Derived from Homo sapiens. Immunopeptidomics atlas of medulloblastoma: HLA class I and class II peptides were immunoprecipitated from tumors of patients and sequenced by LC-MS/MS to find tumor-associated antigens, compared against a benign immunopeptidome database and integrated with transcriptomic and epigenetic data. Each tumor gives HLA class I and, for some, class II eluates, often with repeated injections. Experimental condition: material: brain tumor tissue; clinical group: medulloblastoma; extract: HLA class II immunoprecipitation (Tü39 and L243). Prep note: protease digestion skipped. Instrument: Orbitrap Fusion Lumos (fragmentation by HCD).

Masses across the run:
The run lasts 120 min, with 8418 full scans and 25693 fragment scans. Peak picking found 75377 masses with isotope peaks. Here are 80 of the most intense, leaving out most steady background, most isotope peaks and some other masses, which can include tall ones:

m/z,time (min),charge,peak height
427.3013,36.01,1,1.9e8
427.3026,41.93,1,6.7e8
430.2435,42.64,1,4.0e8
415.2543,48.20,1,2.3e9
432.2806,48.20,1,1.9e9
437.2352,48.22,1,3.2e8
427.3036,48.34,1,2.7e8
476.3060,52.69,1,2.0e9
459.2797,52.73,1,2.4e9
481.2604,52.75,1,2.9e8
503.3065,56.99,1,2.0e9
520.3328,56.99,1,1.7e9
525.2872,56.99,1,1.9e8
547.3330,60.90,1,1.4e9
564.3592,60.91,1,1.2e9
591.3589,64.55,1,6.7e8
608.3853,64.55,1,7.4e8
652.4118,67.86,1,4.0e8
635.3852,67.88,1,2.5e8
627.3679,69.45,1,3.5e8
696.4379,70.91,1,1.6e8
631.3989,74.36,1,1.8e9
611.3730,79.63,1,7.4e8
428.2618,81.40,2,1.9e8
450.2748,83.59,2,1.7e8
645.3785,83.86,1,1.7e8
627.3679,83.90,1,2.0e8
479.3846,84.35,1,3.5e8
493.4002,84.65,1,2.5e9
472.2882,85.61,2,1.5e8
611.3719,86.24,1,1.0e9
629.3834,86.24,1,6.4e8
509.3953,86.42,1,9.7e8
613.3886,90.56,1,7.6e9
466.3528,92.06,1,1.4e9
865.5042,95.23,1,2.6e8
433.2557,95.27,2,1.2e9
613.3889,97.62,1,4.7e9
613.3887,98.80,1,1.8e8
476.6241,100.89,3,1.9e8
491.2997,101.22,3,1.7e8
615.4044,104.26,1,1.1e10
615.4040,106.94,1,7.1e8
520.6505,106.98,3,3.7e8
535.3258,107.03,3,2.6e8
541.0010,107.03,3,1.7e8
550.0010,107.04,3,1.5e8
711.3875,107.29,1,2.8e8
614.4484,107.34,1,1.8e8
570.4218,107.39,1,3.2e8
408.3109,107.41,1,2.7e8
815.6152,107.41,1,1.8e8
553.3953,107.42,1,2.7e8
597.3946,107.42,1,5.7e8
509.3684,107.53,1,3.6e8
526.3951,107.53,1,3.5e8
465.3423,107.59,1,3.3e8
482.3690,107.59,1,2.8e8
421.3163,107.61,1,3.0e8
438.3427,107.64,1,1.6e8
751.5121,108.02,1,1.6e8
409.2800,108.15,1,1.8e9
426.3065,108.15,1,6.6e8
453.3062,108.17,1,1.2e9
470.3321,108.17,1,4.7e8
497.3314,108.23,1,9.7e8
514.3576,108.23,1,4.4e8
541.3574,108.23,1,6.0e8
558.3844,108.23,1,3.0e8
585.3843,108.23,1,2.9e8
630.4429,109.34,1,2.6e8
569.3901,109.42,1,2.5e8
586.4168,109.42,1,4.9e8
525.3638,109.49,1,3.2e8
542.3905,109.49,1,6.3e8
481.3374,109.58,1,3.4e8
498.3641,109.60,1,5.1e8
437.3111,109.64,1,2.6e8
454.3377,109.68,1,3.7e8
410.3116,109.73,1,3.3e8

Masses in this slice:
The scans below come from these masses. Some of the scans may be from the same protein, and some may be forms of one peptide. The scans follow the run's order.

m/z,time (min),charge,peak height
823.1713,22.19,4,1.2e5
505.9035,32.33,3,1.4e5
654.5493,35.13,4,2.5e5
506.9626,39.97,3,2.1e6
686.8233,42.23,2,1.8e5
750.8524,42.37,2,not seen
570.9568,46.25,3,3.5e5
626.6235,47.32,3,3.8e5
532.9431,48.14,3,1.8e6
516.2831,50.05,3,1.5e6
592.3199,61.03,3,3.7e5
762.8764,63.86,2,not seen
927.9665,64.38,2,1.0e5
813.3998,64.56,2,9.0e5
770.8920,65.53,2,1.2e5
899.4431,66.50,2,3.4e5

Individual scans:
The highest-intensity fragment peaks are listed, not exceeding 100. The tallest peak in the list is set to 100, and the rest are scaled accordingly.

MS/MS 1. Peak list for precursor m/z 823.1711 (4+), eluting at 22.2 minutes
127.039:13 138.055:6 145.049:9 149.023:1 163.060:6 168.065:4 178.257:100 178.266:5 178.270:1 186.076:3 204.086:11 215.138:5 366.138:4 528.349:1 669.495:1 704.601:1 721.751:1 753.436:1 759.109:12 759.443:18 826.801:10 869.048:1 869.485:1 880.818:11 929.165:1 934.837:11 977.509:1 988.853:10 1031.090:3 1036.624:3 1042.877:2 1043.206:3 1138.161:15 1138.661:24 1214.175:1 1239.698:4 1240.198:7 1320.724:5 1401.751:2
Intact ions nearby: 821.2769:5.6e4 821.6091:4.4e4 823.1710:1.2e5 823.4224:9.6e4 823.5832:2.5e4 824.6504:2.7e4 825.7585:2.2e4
Annotated peaks: none
Candidates: no reliable match

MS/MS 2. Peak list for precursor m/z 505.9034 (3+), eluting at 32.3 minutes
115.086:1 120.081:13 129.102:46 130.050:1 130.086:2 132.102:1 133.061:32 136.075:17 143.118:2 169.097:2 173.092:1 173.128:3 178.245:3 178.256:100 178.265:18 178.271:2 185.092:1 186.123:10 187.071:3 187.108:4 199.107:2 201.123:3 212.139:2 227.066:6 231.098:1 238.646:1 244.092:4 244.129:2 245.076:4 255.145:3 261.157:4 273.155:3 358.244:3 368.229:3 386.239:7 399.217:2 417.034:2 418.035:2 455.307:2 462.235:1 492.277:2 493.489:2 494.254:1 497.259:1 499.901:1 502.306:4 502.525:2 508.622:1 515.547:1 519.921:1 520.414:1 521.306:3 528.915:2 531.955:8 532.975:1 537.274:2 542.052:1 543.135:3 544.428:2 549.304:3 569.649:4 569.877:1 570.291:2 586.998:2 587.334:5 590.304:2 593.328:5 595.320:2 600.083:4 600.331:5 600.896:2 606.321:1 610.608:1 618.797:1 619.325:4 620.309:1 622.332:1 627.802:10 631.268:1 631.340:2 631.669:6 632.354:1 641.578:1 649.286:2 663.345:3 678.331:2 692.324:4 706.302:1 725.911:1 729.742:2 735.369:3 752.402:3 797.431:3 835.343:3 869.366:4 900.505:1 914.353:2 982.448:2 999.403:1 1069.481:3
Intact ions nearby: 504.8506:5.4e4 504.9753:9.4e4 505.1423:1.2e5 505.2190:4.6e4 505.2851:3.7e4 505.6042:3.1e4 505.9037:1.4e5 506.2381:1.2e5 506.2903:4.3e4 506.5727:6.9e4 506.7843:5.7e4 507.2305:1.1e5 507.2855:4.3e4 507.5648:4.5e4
Annotated peaks: 133.06 y1 | 186.12 b2 | 273.16 b3 | 386.24 b4 | 549.30 b5 | 606.32 b6 | 735.37 b7 | 570.29 b10^2 | 627.80 b11^2 | 692.32 b12^2 | 244.09 y2-H2O | 245.08 y2-NH3 | 169.10 b2-NH3 | 255.15 b3-H2O | 368.23 b4-H2O | 497.26 b9-NH3^2 | 618.80 b11-H2O^2 | 358.24 a4 | 521.31 a5 | 499.90 parent-H2O^3 | 462.24 internal GEKF | 492.28 internal KSIY | 120.08 Imm-F | 136.08 Imm-Y
Candidates:
#1 GKSIYGEKFEDEN [99%]
Protein: Peptidyl-prolyl cis-trans isomerase A (PPIA, P62937)

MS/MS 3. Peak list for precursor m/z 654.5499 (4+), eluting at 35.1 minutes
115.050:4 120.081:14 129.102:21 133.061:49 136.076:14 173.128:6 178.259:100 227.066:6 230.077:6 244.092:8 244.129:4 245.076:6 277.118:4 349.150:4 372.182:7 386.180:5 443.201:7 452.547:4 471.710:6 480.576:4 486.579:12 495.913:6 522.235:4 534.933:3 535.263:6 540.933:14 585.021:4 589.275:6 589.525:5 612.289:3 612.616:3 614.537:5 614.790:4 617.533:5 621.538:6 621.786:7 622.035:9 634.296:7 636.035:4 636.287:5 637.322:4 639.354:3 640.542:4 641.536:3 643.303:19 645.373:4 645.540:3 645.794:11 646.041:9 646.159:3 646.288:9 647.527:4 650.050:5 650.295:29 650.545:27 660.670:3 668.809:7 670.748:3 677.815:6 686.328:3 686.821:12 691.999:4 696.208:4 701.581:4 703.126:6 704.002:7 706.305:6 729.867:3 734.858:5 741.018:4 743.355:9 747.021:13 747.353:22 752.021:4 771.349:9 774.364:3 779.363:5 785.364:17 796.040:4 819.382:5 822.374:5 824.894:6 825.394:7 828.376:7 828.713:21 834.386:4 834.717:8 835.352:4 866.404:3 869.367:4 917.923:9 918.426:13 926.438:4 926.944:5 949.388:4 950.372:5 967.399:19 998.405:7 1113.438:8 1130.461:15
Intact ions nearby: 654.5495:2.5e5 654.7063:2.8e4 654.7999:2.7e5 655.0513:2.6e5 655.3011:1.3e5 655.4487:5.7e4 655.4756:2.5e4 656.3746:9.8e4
Annotated peaks: 133.06 y1 | 967.40 y8 | 1130.46 y9 | 796.04 y21^3 | 834.39 y22^3 | 115.05 b2 | 230.08 b3 | 634.30 b6 | 771.35 b7 | 386.18 b7^2 | 443.20 b8^2 | 471.71 b9^2 | 522.24 b10^2 | 643.30 b13^2 | 686.82 b14^2 | 743.36 b15^2 | 495.91 b15^3 | 824.89 b16^2 | 917.92 b18^2 | 612.29 b18^3 | 704.00 b20^3 | 747.02 b21^3 | 785.36 b22^3 | 828.38 b23^3 | 244.09 y2-H2O | 245.08 y2-NH3 | 949.39 y8-H2O | 950.37 y8-NH3 | 1113.44 y9-NH3 | 677.82 b14-H2O^2 | 650.05 parent-H2O^4 | 650.30 parent-NH3^4 | 277.12 internal FE | 120.08 Imm-F | 136.08 Imm-Y | 650.55 parent-NH3^4 isotope | 747.35 b21^3 isotope | 825.39 b16^2 isotope | 828.71 b23^3 isotope | 834.72 y22^3 isotope | 918.43 b18^2 isotope
Candidates:
#1 GGDFTRHNGTGGKSIYGEKFEDEN [99%]
Protein: Peptidyl-prolyl cis-trans isomerase A (PPIA, P62937)

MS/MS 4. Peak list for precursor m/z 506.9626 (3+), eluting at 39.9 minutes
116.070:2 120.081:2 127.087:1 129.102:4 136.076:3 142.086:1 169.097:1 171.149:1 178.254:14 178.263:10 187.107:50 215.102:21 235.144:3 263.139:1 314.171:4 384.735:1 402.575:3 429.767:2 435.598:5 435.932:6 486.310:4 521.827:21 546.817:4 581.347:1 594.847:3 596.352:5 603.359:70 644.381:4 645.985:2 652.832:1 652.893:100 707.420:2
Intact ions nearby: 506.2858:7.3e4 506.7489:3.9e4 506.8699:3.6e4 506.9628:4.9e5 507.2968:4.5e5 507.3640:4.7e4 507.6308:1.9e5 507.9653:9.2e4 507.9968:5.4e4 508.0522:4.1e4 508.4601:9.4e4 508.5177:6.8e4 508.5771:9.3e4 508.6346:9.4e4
Annotated peaks: 429.77 y7^2 | 486.31 y8^2 | 521.83 y9^2 | 603.36 y10^2 | 402.58 y10^3 | 652.89 y11^2 | 435.60 y11^3 | 215.10 b2 | 314.17 b3 | 594.85 y10-NH3^2 | 644.38 y11-NH3^2 | 187.11 a2 | 235.14 internal VY-CO | 263.14 internal VY | 136.08 Imm-Y | 435.93 y11^3 isotope
Candidates:
#1 DVVYALKRQGRTL [90%]
Protein: Histone H4 (H4C1, P62805)

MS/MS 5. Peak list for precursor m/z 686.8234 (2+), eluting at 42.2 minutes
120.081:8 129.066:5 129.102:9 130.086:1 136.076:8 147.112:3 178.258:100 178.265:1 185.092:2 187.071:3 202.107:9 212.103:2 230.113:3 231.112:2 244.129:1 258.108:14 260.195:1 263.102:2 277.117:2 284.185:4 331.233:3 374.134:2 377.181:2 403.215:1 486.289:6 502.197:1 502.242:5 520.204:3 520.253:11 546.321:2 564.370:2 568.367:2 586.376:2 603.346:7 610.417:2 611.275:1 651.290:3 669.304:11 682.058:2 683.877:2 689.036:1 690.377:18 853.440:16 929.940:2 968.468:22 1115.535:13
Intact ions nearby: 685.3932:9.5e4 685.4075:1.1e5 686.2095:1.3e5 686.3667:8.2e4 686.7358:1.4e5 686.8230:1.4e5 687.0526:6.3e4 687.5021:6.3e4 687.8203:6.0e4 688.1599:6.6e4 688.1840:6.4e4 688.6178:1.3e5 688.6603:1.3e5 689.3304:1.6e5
Annotated peaks: 147.11 y1 | 260.20 y2 | 331.23 y3 | 546.32 y5 | 603.35 y6 | 690.38 y7 | 853.44 y8 | 968.47 y9 | 1115.54 y10 | 129.07 b2 | 258.11 b3 | 520.20 b5 | 129.10 y1-H2O | 130.09 y1-NH3 | 502.20 b5-H2O | 230.11 a3 | 120.08 Imm-F | 136.08 Imm-Y
Candidates:
#1 AGEFDYSGSQAIK [99%]
Protein: Multifunctional protein CAD (CAD, P27708)

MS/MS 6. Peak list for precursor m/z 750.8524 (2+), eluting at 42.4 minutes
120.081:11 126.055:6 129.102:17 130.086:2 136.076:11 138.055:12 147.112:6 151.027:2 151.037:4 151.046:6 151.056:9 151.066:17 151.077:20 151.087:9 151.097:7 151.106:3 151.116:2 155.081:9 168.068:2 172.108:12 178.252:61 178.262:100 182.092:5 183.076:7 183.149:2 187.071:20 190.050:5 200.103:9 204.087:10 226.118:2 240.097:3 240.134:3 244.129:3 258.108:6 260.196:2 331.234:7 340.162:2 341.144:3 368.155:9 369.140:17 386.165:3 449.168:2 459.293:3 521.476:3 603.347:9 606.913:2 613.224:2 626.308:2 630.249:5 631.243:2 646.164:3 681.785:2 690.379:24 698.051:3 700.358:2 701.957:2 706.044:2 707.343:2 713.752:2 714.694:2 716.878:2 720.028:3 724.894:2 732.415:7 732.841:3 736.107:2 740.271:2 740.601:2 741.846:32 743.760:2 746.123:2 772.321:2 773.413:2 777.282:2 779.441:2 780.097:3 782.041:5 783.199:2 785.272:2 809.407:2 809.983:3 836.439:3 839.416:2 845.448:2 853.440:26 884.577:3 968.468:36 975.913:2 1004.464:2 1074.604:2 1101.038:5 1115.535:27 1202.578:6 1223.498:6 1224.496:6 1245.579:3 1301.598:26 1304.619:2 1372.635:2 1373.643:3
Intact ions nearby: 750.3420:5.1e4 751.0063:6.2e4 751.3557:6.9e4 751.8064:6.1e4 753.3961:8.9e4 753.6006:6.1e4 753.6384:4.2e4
Against scan 5, the neutral mass is about 128.06 Da heavier. The peaks in common include that scan's y1, y2, y3, y6, y7, y8, y9 and y10. Moved by the same mass: scan 5's b3 to 386.17 (b4 here).
Annotated peaks: 147.11 y1 | 260.20 y2 | 331.23 y3 | 459.29 y4 | 603.35 y6 | 690.38 y7 | 853.44 y8 | 968.47 y9 | 1115.54 y10 | 1301.60 y12 | 1372.64 y13 | 200.10 b2 | 386.17 b4 | 129.10 y1-H2O | 130.09 y1-NH3 | 182.09 b2-H2O | 183.08 b2-NH3 | 240.10 b3-NH3 | 368.16 b4-H2O | 369.14 b4-NH3 | 630.25 b6-H2O | 1223.50 b12-H2O | 172.11 a2 | 741.85 parent-H2O^2 | 258.11 internal AGE | 449.17 internal GEFD | 120.08 Imm-F | 136.08 Imm-Y | 1224.50 b12-H2O isotope | 1373.64 y13 isotope
Candidates:
#1 QAGEFDYSGSQAIK [99%]
Protein: Multifunctional protein CAD (CAD, P27708)

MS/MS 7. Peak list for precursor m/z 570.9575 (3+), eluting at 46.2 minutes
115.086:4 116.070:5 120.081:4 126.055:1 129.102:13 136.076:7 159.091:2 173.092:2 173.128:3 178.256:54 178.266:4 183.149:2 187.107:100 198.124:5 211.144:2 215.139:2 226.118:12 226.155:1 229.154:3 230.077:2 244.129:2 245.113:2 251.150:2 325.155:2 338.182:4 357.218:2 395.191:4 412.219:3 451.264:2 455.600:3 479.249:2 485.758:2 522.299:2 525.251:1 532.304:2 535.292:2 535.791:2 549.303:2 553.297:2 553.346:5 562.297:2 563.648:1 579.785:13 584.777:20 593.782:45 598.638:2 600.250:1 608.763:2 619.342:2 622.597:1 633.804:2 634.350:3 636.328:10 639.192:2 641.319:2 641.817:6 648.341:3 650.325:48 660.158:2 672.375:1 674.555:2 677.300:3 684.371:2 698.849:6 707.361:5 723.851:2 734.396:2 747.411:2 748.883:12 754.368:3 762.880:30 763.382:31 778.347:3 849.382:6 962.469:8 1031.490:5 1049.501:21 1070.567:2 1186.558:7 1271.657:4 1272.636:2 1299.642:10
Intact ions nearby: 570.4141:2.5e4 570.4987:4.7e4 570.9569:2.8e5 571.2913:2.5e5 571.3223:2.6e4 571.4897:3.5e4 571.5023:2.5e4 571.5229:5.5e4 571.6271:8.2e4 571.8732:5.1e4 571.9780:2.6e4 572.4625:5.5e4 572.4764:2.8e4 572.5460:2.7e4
Annotated peaks: 187.11 y2 | 412.22 y4 | 230.08 b2 | 677.30 b6 | 778.35 b7 | 849.38 b8 | 962.47 b9 | 1049.50 b10 | 525.25 b10^2 | 1186.56 b11 | 593.78 b11^2 | 1299.64 b12 | 650.33 b12^2 | 698.85 b13^2 | 762.88 b14^2 | 395.19 y4-NH3 | 1031.49 b10-H2O | 584.78 b11-H2O^2 | 641.32 b12-H2O^2 | 641.82 b12-NH3^2 | 754.37 b14-NH3^2 | 173.09 internal TA | 183.15 internal IP-CO | 198.12 internal PQ-CO | 211.14 internal IP | 226.12 internal PQ | 251.15 internal HI | 338.18 internal ISH | 451.26 internal ISHI | 136.08 Imm-Y | 763.38 b14^2 isotope
Candidates:
#1 NDGRAYTAISHIPQPA [99%]
Protein: Nidogen-2 (NID2, Q14112)

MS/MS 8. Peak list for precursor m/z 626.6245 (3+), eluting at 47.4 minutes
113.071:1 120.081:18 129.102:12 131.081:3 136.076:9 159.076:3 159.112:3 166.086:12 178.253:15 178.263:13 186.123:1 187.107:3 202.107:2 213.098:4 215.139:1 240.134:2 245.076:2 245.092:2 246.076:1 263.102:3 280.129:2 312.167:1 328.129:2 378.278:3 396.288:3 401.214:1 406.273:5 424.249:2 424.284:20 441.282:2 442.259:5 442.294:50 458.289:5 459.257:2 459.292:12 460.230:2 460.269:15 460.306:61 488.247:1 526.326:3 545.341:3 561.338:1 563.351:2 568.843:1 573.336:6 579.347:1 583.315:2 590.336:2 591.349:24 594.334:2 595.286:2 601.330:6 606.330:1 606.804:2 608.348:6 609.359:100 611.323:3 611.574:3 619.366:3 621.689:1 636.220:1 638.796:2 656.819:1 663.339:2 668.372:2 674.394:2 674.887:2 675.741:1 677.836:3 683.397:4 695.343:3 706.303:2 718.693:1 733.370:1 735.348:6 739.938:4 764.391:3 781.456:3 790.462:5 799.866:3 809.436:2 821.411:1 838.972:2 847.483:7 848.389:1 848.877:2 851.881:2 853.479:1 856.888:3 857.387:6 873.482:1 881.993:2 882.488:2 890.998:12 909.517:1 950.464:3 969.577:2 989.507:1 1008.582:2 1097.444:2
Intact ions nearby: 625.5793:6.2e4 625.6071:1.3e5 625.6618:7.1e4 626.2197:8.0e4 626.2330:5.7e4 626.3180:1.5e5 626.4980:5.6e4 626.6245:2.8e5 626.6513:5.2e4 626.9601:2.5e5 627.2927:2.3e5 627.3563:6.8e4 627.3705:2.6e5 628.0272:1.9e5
Annotated peaks: 166.09 y1 | 280.13 y2 | 159.08 b2 | 401.21 b5 | 488.25 b6 | 601.33 b7 | 764.39 b8 | 821.41 b9 | 950.46 b10 | 677.84 b13^2 | 735.35 b14^2 | 799.87 b15^2 | 856.89 b16^2 | 263.10 y2-NH3 | 636.22 y5-NH3 | 1097.44 y9-NH3 | 851.88 y15-NH3^2 | 583.32 b7-H2O | 131.08 a2 | 573.34 a7 | 120.08 Imm-F | 136.08 Imm-Y | 857.39 b16^2 isotope
Candidates:
#1 GTGGKSIYGEKFEDENF [99%]
Protein: Peptidyl-prolyl cis-trans isomerase A (PPIA, P62937)
Probable second peptide in the scan: VSNTLQTKVQLLDKVHG, 3+, precursor 627.36. Ions: 187.11 b2 | 213.10 y2 | 312.17 y3 | 668.37 y6 | 781.46 y7 | 909.52 y8 | 1008.58 y9

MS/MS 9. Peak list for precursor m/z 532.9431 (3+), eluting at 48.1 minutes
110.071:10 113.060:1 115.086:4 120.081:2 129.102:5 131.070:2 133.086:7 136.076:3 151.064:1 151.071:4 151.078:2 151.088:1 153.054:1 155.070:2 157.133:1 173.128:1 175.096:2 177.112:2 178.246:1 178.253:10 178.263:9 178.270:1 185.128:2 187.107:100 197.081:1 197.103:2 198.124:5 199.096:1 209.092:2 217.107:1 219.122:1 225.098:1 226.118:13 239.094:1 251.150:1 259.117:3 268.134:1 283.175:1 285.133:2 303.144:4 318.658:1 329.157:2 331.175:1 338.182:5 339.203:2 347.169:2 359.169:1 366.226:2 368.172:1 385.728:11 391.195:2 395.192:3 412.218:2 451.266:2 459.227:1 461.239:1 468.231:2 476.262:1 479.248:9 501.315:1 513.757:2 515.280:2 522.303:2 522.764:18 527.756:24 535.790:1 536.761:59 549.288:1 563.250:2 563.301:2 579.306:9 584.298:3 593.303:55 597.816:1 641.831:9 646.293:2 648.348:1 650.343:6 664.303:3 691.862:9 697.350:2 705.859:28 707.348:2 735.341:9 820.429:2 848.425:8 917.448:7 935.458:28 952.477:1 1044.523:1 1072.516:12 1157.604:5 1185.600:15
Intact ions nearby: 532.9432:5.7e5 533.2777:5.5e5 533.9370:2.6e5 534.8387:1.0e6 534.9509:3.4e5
Compared with scan 7, this peptide measures about 114.04 Da lighter. The peaks in common include that scan's y2 and y4. Moved by the same mass, divided by the ion's charge: that scan's b7 to 664.30 (b6 here), b8 to 735.34 (b7 here), b9 to 848.43 (b8 here), b10 to 935.46 (b9 here), b10^2 to 468.23 (b9^2 here).
Annotated peaks: 187.11 y2 | 412.22 y4 | 329.16 b3 | 664.30 b6 | 735.34 b7 | 368.17 b7^2 | 848.43 b8 | 935.46 b9 | 468.23 b9^2 | 1072.52 b10 | 536.76 b10^2 | 1185.60 b11 | 593.30 b11^2 | 641.83 b12^2 | 705.86 b13^2 | 395.19 y4-NH3 | 646.29 b6-H2O | 359.17 b7-H2O^2 | 917.45 b9-H2O | 459.23 b9-H2O^2 | 527.76 b10-H2O^2 | 584.30 b11-H2O^2 | 697.35 b13-NH3^2 | 707.35 a7 | 820.43 a8 | 1044.52 a10 | 1157.60 a11 | 157.13 internal AI-CO | 185.13 internal AI | 197.10 internal SH-CO | 198.12 internal PQ-CO | 225.10 internal SH | 226.12 internal PQ | 251.15 internal HI | 338.18 internal ISH | 339.20 internal IPQ | 451.27 internal ISHI | 476.26 internal HIPQ | 110.07 Imm-H | 136.08 Imm-Y
Candidates:
#1 DGRAYTAISHIPQPA [99%]
Protein: Nidogen-2 (NID2, Q14112)

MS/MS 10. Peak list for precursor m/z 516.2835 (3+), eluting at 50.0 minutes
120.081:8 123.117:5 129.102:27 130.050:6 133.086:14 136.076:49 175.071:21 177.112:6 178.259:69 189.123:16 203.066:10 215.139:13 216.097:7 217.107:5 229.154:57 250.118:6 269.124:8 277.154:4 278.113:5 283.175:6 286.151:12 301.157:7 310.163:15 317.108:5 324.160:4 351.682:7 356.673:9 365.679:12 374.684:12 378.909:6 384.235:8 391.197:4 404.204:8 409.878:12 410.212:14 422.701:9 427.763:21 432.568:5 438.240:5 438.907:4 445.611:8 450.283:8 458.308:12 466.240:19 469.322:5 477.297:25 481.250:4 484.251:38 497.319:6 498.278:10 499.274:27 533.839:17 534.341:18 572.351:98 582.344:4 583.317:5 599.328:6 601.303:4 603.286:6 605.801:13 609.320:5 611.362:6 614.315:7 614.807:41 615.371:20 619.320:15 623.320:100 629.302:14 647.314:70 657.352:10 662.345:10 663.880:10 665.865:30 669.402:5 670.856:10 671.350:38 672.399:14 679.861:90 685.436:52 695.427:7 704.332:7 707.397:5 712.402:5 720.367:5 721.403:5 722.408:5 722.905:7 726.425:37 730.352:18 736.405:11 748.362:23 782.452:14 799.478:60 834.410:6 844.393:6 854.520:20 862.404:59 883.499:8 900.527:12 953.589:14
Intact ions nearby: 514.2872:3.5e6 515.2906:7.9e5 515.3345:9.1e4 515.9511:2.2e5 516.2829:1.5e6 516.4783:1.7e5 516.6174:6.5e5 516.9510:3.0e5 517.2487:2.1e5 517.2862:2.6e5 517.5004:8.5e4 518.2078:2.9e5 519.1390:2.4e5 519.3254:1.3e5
Annotated peaks: 189.12 y2 | 458.31 y4 | 572.35 y5 | 685.44 y6 | 799.48 y7 | 900.53 y8 | 286.15 b2 | 484.25 b4 | 647.31 b5 | 324.16 b5^2 | 748.36 b6 | 374.68 b6^2 | 862.40 b7 | 623.32 b10^2 | 679.86 b11^2 | 736.41 b12^2 | 782.45 y7-NH3 | 883.50 y8-NH3 | 269.12 b2-NH3 | 466.24 b4-H2O | 629.30 b5-H2O | 730.35 b6-H2O | 365.68 b6-H2O^2 | 844.39 b7-H2O | 422.70 b7-H2O^2 | 614.32 b10-H2O^2 | 614.81 b10-NH3^2 | 670.86 b11-H2O^2 | 671.35 b11-NH3^2 | 619.32 a5 | 720.37 a6 | 834.41 a7 | 216.10 internal TN | 384.24 internal LNR | 497.32 internal LNRL | 498.28 internal NLNR | 136.08 Imm-Y
Candidates:
#1 ERPTYTNLNRLIG [99%]
Protein: Tubulin alpha-1A chain (TUBA1A, Q71U36) (or a close relative)

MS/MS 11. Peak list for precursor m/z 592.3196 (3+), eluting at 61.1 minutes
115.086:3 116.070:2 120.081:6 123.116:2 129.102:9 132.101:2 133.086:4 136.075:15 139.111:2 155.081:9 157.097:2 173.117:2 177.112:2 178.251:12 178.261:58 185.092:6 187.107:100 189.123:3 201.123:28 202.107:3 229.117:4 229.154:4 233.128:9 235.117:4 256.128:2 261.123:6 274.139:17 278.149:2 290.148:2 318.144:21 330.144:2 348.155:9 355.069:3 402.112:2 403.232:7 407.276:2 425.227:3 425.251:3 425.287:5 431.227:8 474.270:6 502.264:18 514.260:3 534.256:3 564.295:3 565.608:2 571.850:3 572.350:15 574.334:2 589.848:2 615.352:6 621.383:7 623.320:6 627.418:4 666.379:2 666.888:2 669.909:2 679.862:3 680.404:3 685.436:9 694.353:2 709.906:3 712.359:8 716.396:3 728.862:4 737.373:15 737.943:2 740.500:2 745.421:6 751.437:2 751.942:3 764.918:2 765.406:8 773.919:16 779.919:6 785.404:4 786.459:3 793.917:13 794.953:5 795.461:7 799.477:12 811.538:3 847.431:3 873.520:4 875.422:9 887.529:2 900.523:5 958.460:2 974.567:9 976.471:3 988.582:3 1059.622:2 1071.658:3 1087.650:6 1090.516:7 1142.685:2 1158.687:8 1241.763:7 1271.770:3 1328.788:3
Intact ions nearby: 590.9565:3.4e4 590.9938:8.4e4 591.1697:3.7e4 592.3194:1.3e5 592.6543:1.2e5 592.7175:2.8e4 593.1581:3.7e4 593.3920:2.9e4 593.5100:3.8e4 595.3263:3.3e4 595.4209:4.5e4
Compared with scan 10, the neutral mass is about 228.11 Da heavier. Recurring here: that scan's y2, y5, y6, y7 and y8. Shifted by that mass: that scan's b2 to 514.26 (b4 here), b4 to 712.36 (b6 here), b5 to 875.42 (b7 here), b6 to 976.47 (b8 here), b7 to 1090.52 (b9 here).
Annotated peaks: 189.12 y2 | 572.35 y5 | 685.44 y6 | 799.48 y7 | 900.52 y8 | 773.92 y13^2 | 229.12 b2 | 514.26 b4 | 712.36 b6 | 875.42 b7 | 976.47 b8 | 1090.52 b9 | 737.37 b12^2 | 793.92 b13^2 | 764.92 y13-H2O^2 | 765.41 y13-NH3^2 | 694.35 b6-H2O | 958.46 b8-H2O | 728.86 b12-NH3^2 | 785.40 b13-NH3^2 | 201.12 a2 | 847.43 a7 | 136.08 Imm-Y
Candidates:
#1 DIERPTYTNLNRLIG [99%]
Protein: Tubulin alpha-1A chain (TUBA1A, Q71U36) (or a close relative)

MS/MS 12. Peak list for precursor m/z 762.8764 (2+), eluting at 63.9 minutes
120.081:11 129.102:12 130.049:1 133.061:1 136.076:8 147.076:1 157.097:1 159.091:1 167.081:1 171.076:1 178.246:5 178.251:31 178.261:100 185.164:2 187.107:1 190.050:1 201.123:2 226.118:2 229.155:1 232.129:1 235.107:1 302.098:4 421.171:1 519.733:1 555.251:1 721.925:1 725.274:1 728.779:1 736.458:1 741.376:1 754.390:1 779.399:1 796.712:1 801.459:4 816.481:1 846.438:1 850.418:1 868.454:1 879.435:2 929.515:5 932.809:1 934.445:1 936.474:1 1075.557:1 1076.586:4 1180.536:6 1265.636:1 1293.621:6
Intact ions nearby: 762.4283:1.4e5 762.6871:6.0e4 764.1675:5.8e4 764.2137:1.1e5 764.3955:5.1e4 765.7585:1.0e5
Annotated peaks: 133.06 y2 | 232.13 y3 | 801.46 y9 | 929.52 y10 | 1076.59 y11 | 302.10 b3 | 519.73 b9^2 | 555.25 b10^2 | 1180.54 b11 | 1293.62 b12 | 120.08 Imm-F
Candidates:
#1 ADDFFQGTRAALVGG [99%]
Protein: Dihydropyrimidinase-related protein 1 (CRMP1, Q14194)

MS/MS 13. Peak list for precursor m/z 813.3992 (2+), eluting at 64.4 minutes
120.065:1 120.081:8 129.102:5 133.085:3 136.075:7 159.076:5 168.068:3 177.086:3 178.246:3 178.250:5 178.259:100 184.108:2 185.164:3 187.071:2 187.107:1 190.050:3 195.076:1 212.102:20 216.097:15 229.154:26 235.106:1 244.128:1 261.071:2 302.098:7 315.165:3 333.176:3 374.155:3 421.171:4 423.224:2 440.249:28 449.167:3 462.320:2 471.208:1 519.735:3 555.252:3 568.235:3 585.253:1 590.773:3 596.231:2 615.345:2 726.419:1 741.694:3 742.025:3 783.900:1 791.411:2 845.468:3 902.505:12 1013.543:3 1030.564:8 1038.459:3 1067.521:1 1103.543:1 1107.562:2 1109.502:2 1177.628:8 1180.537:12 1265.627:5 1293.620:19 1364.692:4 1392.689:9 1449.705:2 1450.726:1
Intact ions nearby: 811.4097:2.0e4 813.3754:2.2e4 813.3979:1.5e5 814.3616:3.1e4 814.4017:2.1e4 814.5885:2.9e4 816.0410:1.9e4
Relative to scan 12, the neutral mass is about 101.05 Da heavier. The peaks in common include scan 12's b3, b9^2, b10^2, b11 and b12. Moved by the same mass: scan 12's y3 to 333.18 (y4 here), y9 to 902.51 (y10 here), y10 to 1030.56 (y11 here), y11 to 1177.63 (y12 here).
Annotated peaks: 120.07 y1 | 177.09 y2 | 333.18 y4 | 902.51 y10 | 1030.56 y11 | 1177.63 y12 | 187.07 b2 | 302.10 b3 | 449.17 b4 | 596.23 b5 | 1038.46 b9 | 519.74 b9^2 | 1109.50 b10 | 555.25 b10^2 | 1180.54 b11 | 590.77 b11^2 | 1293.62 b12 | 1392.69 b13 | 1449.71 b14 | 216.10 y3-H2O | 315.17 y4-H2O | 726.42 y8-H2O | 1013.54 y11-NH3 | 159.08 a2 | 421.17 a4 | 568.24 a5 | 1265.63 a12 | 1364.69 a13 | 120.08 Imm-F
Candidates:
#1 ADDFFQGTRAALVGGT [99%]
Protein: Dihydropyrimidinase-related protein 1 (CRMP1, Q14194)

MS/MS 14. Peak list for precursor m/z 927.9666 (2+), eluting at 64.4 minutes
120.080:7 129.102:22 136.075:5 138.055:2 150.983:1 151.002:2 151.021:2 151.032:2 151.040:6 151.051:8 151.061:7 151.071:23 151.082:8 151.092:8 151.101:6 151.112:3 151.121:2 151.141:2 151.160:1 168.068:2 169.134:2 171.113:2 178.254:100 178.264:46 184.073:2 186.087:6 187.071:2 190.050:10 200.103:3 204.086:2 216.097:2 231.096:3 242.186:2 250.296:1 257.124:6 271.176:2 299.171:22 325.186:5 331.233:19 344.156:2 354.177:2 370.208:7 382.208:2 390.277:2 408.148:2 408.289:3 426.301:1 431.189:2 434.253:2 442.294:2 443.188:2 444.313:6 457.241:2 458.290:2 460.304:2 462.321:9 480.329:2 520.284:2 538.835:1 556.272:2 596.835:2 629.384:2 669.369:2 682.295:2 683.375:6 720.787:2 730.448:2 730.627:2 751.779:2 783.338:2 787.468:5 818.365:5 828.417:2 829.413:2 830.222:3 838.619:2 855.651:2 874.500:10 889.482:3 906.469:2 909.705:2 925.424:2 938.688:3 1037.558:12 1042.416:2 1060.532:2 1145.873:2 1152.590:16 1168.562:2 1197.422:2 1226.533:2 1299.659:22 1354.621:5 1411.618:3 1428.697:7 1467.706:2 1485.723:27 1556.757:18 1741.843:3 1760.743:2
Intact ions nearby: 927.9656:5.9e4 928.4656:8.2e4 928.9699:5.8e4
Annotated peaks: 331.23 y3 | 444.31 y4 | 730.45 y7 | 787.47 y8 | 874.50 y9 | 1037.56 y10 | 1152.59 y11 | 1299.66 y12 | 1428.70 y13 | 1485.72 y14 | 1556.76 y15 | 1741.84 y17 | 171.11 b2 | 299.17 b3 | 370.21 b4 | 556.27 b6 | 818.37 b8 | 1411.62 b14 | 1467.71 y14-H2O | 271.18 a3 | 257.12 internal GQA | 344.16 internal GSQA | 120.08 Imm-F | 136.08 Imm-Y
Candidates:
#1 IGQAGEFDYSGSQAIKAL [99%]
Protein: Multifunctional protein CAD (CAD, P27708)

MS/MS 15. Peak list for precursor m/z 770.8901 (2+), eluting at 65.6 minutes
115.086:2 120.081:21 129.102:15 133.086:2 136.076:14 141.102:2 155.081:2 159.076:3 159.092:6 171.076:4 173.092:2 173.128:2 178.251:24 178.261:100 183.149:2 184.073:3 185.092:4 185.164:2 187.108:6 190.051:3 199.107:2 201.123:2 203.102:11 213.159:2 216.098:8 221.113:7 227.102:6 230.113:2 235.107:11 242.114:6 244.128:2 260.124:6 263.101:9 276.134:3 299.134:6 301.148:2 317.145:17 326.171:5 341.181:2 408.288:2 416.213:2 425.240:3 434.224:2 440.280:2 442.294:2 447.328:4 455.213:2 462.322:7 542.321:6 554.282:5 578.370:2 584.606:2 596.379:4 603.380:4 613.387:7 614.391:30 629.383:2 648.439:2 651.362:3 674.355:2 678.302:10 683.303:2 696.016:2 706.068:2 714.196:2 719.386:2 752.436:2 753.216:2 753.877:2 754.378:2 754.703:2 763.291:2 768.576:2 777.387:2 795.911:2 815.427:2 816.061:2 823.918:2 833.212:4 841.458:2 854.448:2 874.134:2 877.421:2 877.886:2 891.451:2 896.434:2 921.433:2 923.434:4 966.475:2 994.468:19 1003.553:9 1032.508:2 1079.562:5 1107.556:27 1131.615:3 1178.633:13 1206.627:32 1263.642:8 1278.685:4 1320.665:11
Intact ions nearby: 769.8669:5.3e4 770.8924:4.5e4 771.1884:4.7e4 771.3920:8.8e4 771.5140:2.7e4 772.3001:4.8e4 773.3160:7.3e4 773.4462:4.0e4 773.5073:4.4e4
Annotated peaks: 221.11 y2 | 434.22 y5 | 1003.55 y11 | 1131.62 y12 | 1278.69 y13 | 263.10 b2 | 923.43 b8 | 994.47 b9 | 1107.56 b10 | 554.28 b10^2 | 1206.63 b11 | 1263.64 b12 | 1320.67 b13 | 203.10 y2-H2O | 260.12 y3-H2O | 317.15 y4-H2O | 416.21 y5-H2O | 235.11 a2 | 966.48 a9 | 1079.56 a10 | 1178.63 a11 | 216.10 internal GGT | 120.08 Imm-F
Candidates:
#1 DFFQGTRAALVGGTT [99%]
Protein: Dihydropyrimidinase-related protein 1 (CRMP1, Q14194)

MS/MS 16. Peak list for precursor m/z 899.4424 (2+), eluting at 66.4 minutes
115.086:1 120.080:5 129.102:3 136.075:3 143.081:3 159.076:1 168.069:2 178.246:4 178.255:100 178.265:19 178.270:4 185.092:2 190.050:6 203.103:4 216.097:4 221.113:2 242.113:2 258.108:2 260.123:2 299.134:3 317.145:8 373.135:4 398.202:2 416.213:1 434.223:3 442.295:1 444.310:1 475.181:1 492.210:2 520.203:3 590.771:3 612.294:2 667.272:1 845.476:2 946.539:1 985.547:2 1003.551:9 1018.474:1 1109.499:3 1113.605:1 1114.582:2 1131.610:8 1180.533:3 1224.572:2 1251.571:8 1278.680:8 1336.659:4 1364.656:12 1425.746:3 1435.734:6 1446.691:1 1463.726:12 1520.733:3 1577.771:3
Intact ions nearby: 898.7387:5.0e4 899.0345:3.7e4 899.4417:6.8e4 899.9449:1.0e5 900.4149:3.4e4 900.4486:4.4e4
Relative to scan 15, this peptide measures about 257.10 Da heavier. The peaks in common include that scan's y2, y5, y11, y12 and y13. Shifted by that mass: that scan's b2 to 520.20 (b5 here), b8 to 1180.53 (b11 here), b9 to 1251.57 (b12 here), b10 to 1364.66 (b13 here), b11 to 1463.73 (b14 here).
Annotated peaks: 221.11 y2 | 434.22 y5 | 845.48 y9 | 1003.55 y11 | 1131.61 y12 | 1278.68 y13 | 1425.75 y14 | 143.08 b2 | 258.11 b3 | 373.14 b4 | 520.20 b5 | 667.27 b6 | 1109.50 b10 | 1180.53 b11 | 590.77 b11^2 | 1251.57 b12 | 1364.66 b13 | 1463.73 b14 | 1520.73 b15 | 1577.77 b16 | 203.10 y2-H2O | 260.12 y3-H2O | 317.15 y4-H2O | 416.21 y5-H2O | 985.55 y11-H2O | 1113.61 y12-H2O | 1114.58 y12-NH3 | 1446.69 b14-NH3 | 115.09 a2 | 492.21 a5 | 1336.66 a13 | 1435.73 a14 | 159.08 internal GT | 216.10 internal GGT | 120.08 Imm-F
Candidates:
#1 AADDFFQGTRAALVGGTT [99%]
Protein: Dihydropyrimidinase-related protein 1 (CRMP1, Q14194)

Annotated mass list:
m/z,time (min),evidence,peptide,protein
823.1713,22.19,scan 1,unlabelled,-
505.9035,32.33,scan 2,GKSIYGEKFEDEN,PPIA
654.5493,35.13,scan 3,GGDFTRHNGTGGKSIYGEKFEDEN,PPIA
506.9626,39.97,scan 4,DVVYALKRQGRTL,H4C1
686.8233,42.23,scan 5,AGEFDYSGSQAIK,CAD
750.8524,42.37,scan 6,QAGEFDYSGSQAIK,CAD
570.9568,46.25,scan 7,NDGRAYTAISHIPQPA,NID2
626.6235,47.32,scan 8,GTGGKSIYGEKFEDENF,PPIA
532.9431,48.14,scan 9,DGRAYTAISHIPQPA,NID2
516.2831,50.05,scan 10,ERPTYTNLNRLIG,TUBA1A (or a close relative)
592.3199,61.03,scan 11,DIERPTYTNLNRLIG,TUBA1A (or a close relative)
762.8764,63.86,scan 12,ADDFFQGTRAALVGG,CRMP1
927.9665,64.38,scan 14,IGQAGEFDYSGSQAIKAL,CAD
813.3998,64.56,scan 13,ADDFFQGTRAALVGGT,CRMP1
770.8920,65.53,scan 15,DFFQGTRAALVGGTT,CRMP1
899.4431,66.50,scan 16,AADDFFQGTRAALVGGTT,CRMP1

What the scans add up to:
- Scans 2, 3 and 8: 3 peptides of Peptidyl-prolyl cis-trans isomerase A (PPIA, P62937). These scans cover residues 64-88 of its 165 residues.
- Scans 5, 6 and 14: 3 peptides of Multifunctional protein CAD (CAD, P27708). These scans cover residues 406-423 of its 2225 residues.
- Scans 7 and 9: 2 peptides of Nidogen-2 (NID2, Q14112). These scans cover residues 561-576 of its 1375 residues.
- Scans 10 and 11: 2 peptides of Tubulin alpha-1A chain (TUBA1A, Q71U36). These scans cover residues 218-232 of its 451 residues. Each could also come from a close relative.
- Scans 12, 13, 15 and 16: 4 peptides of Dihydropyrimidinase-related protein 1 (CRMP1, Q14194). These scans cover residues 85-102 of its 572 residues.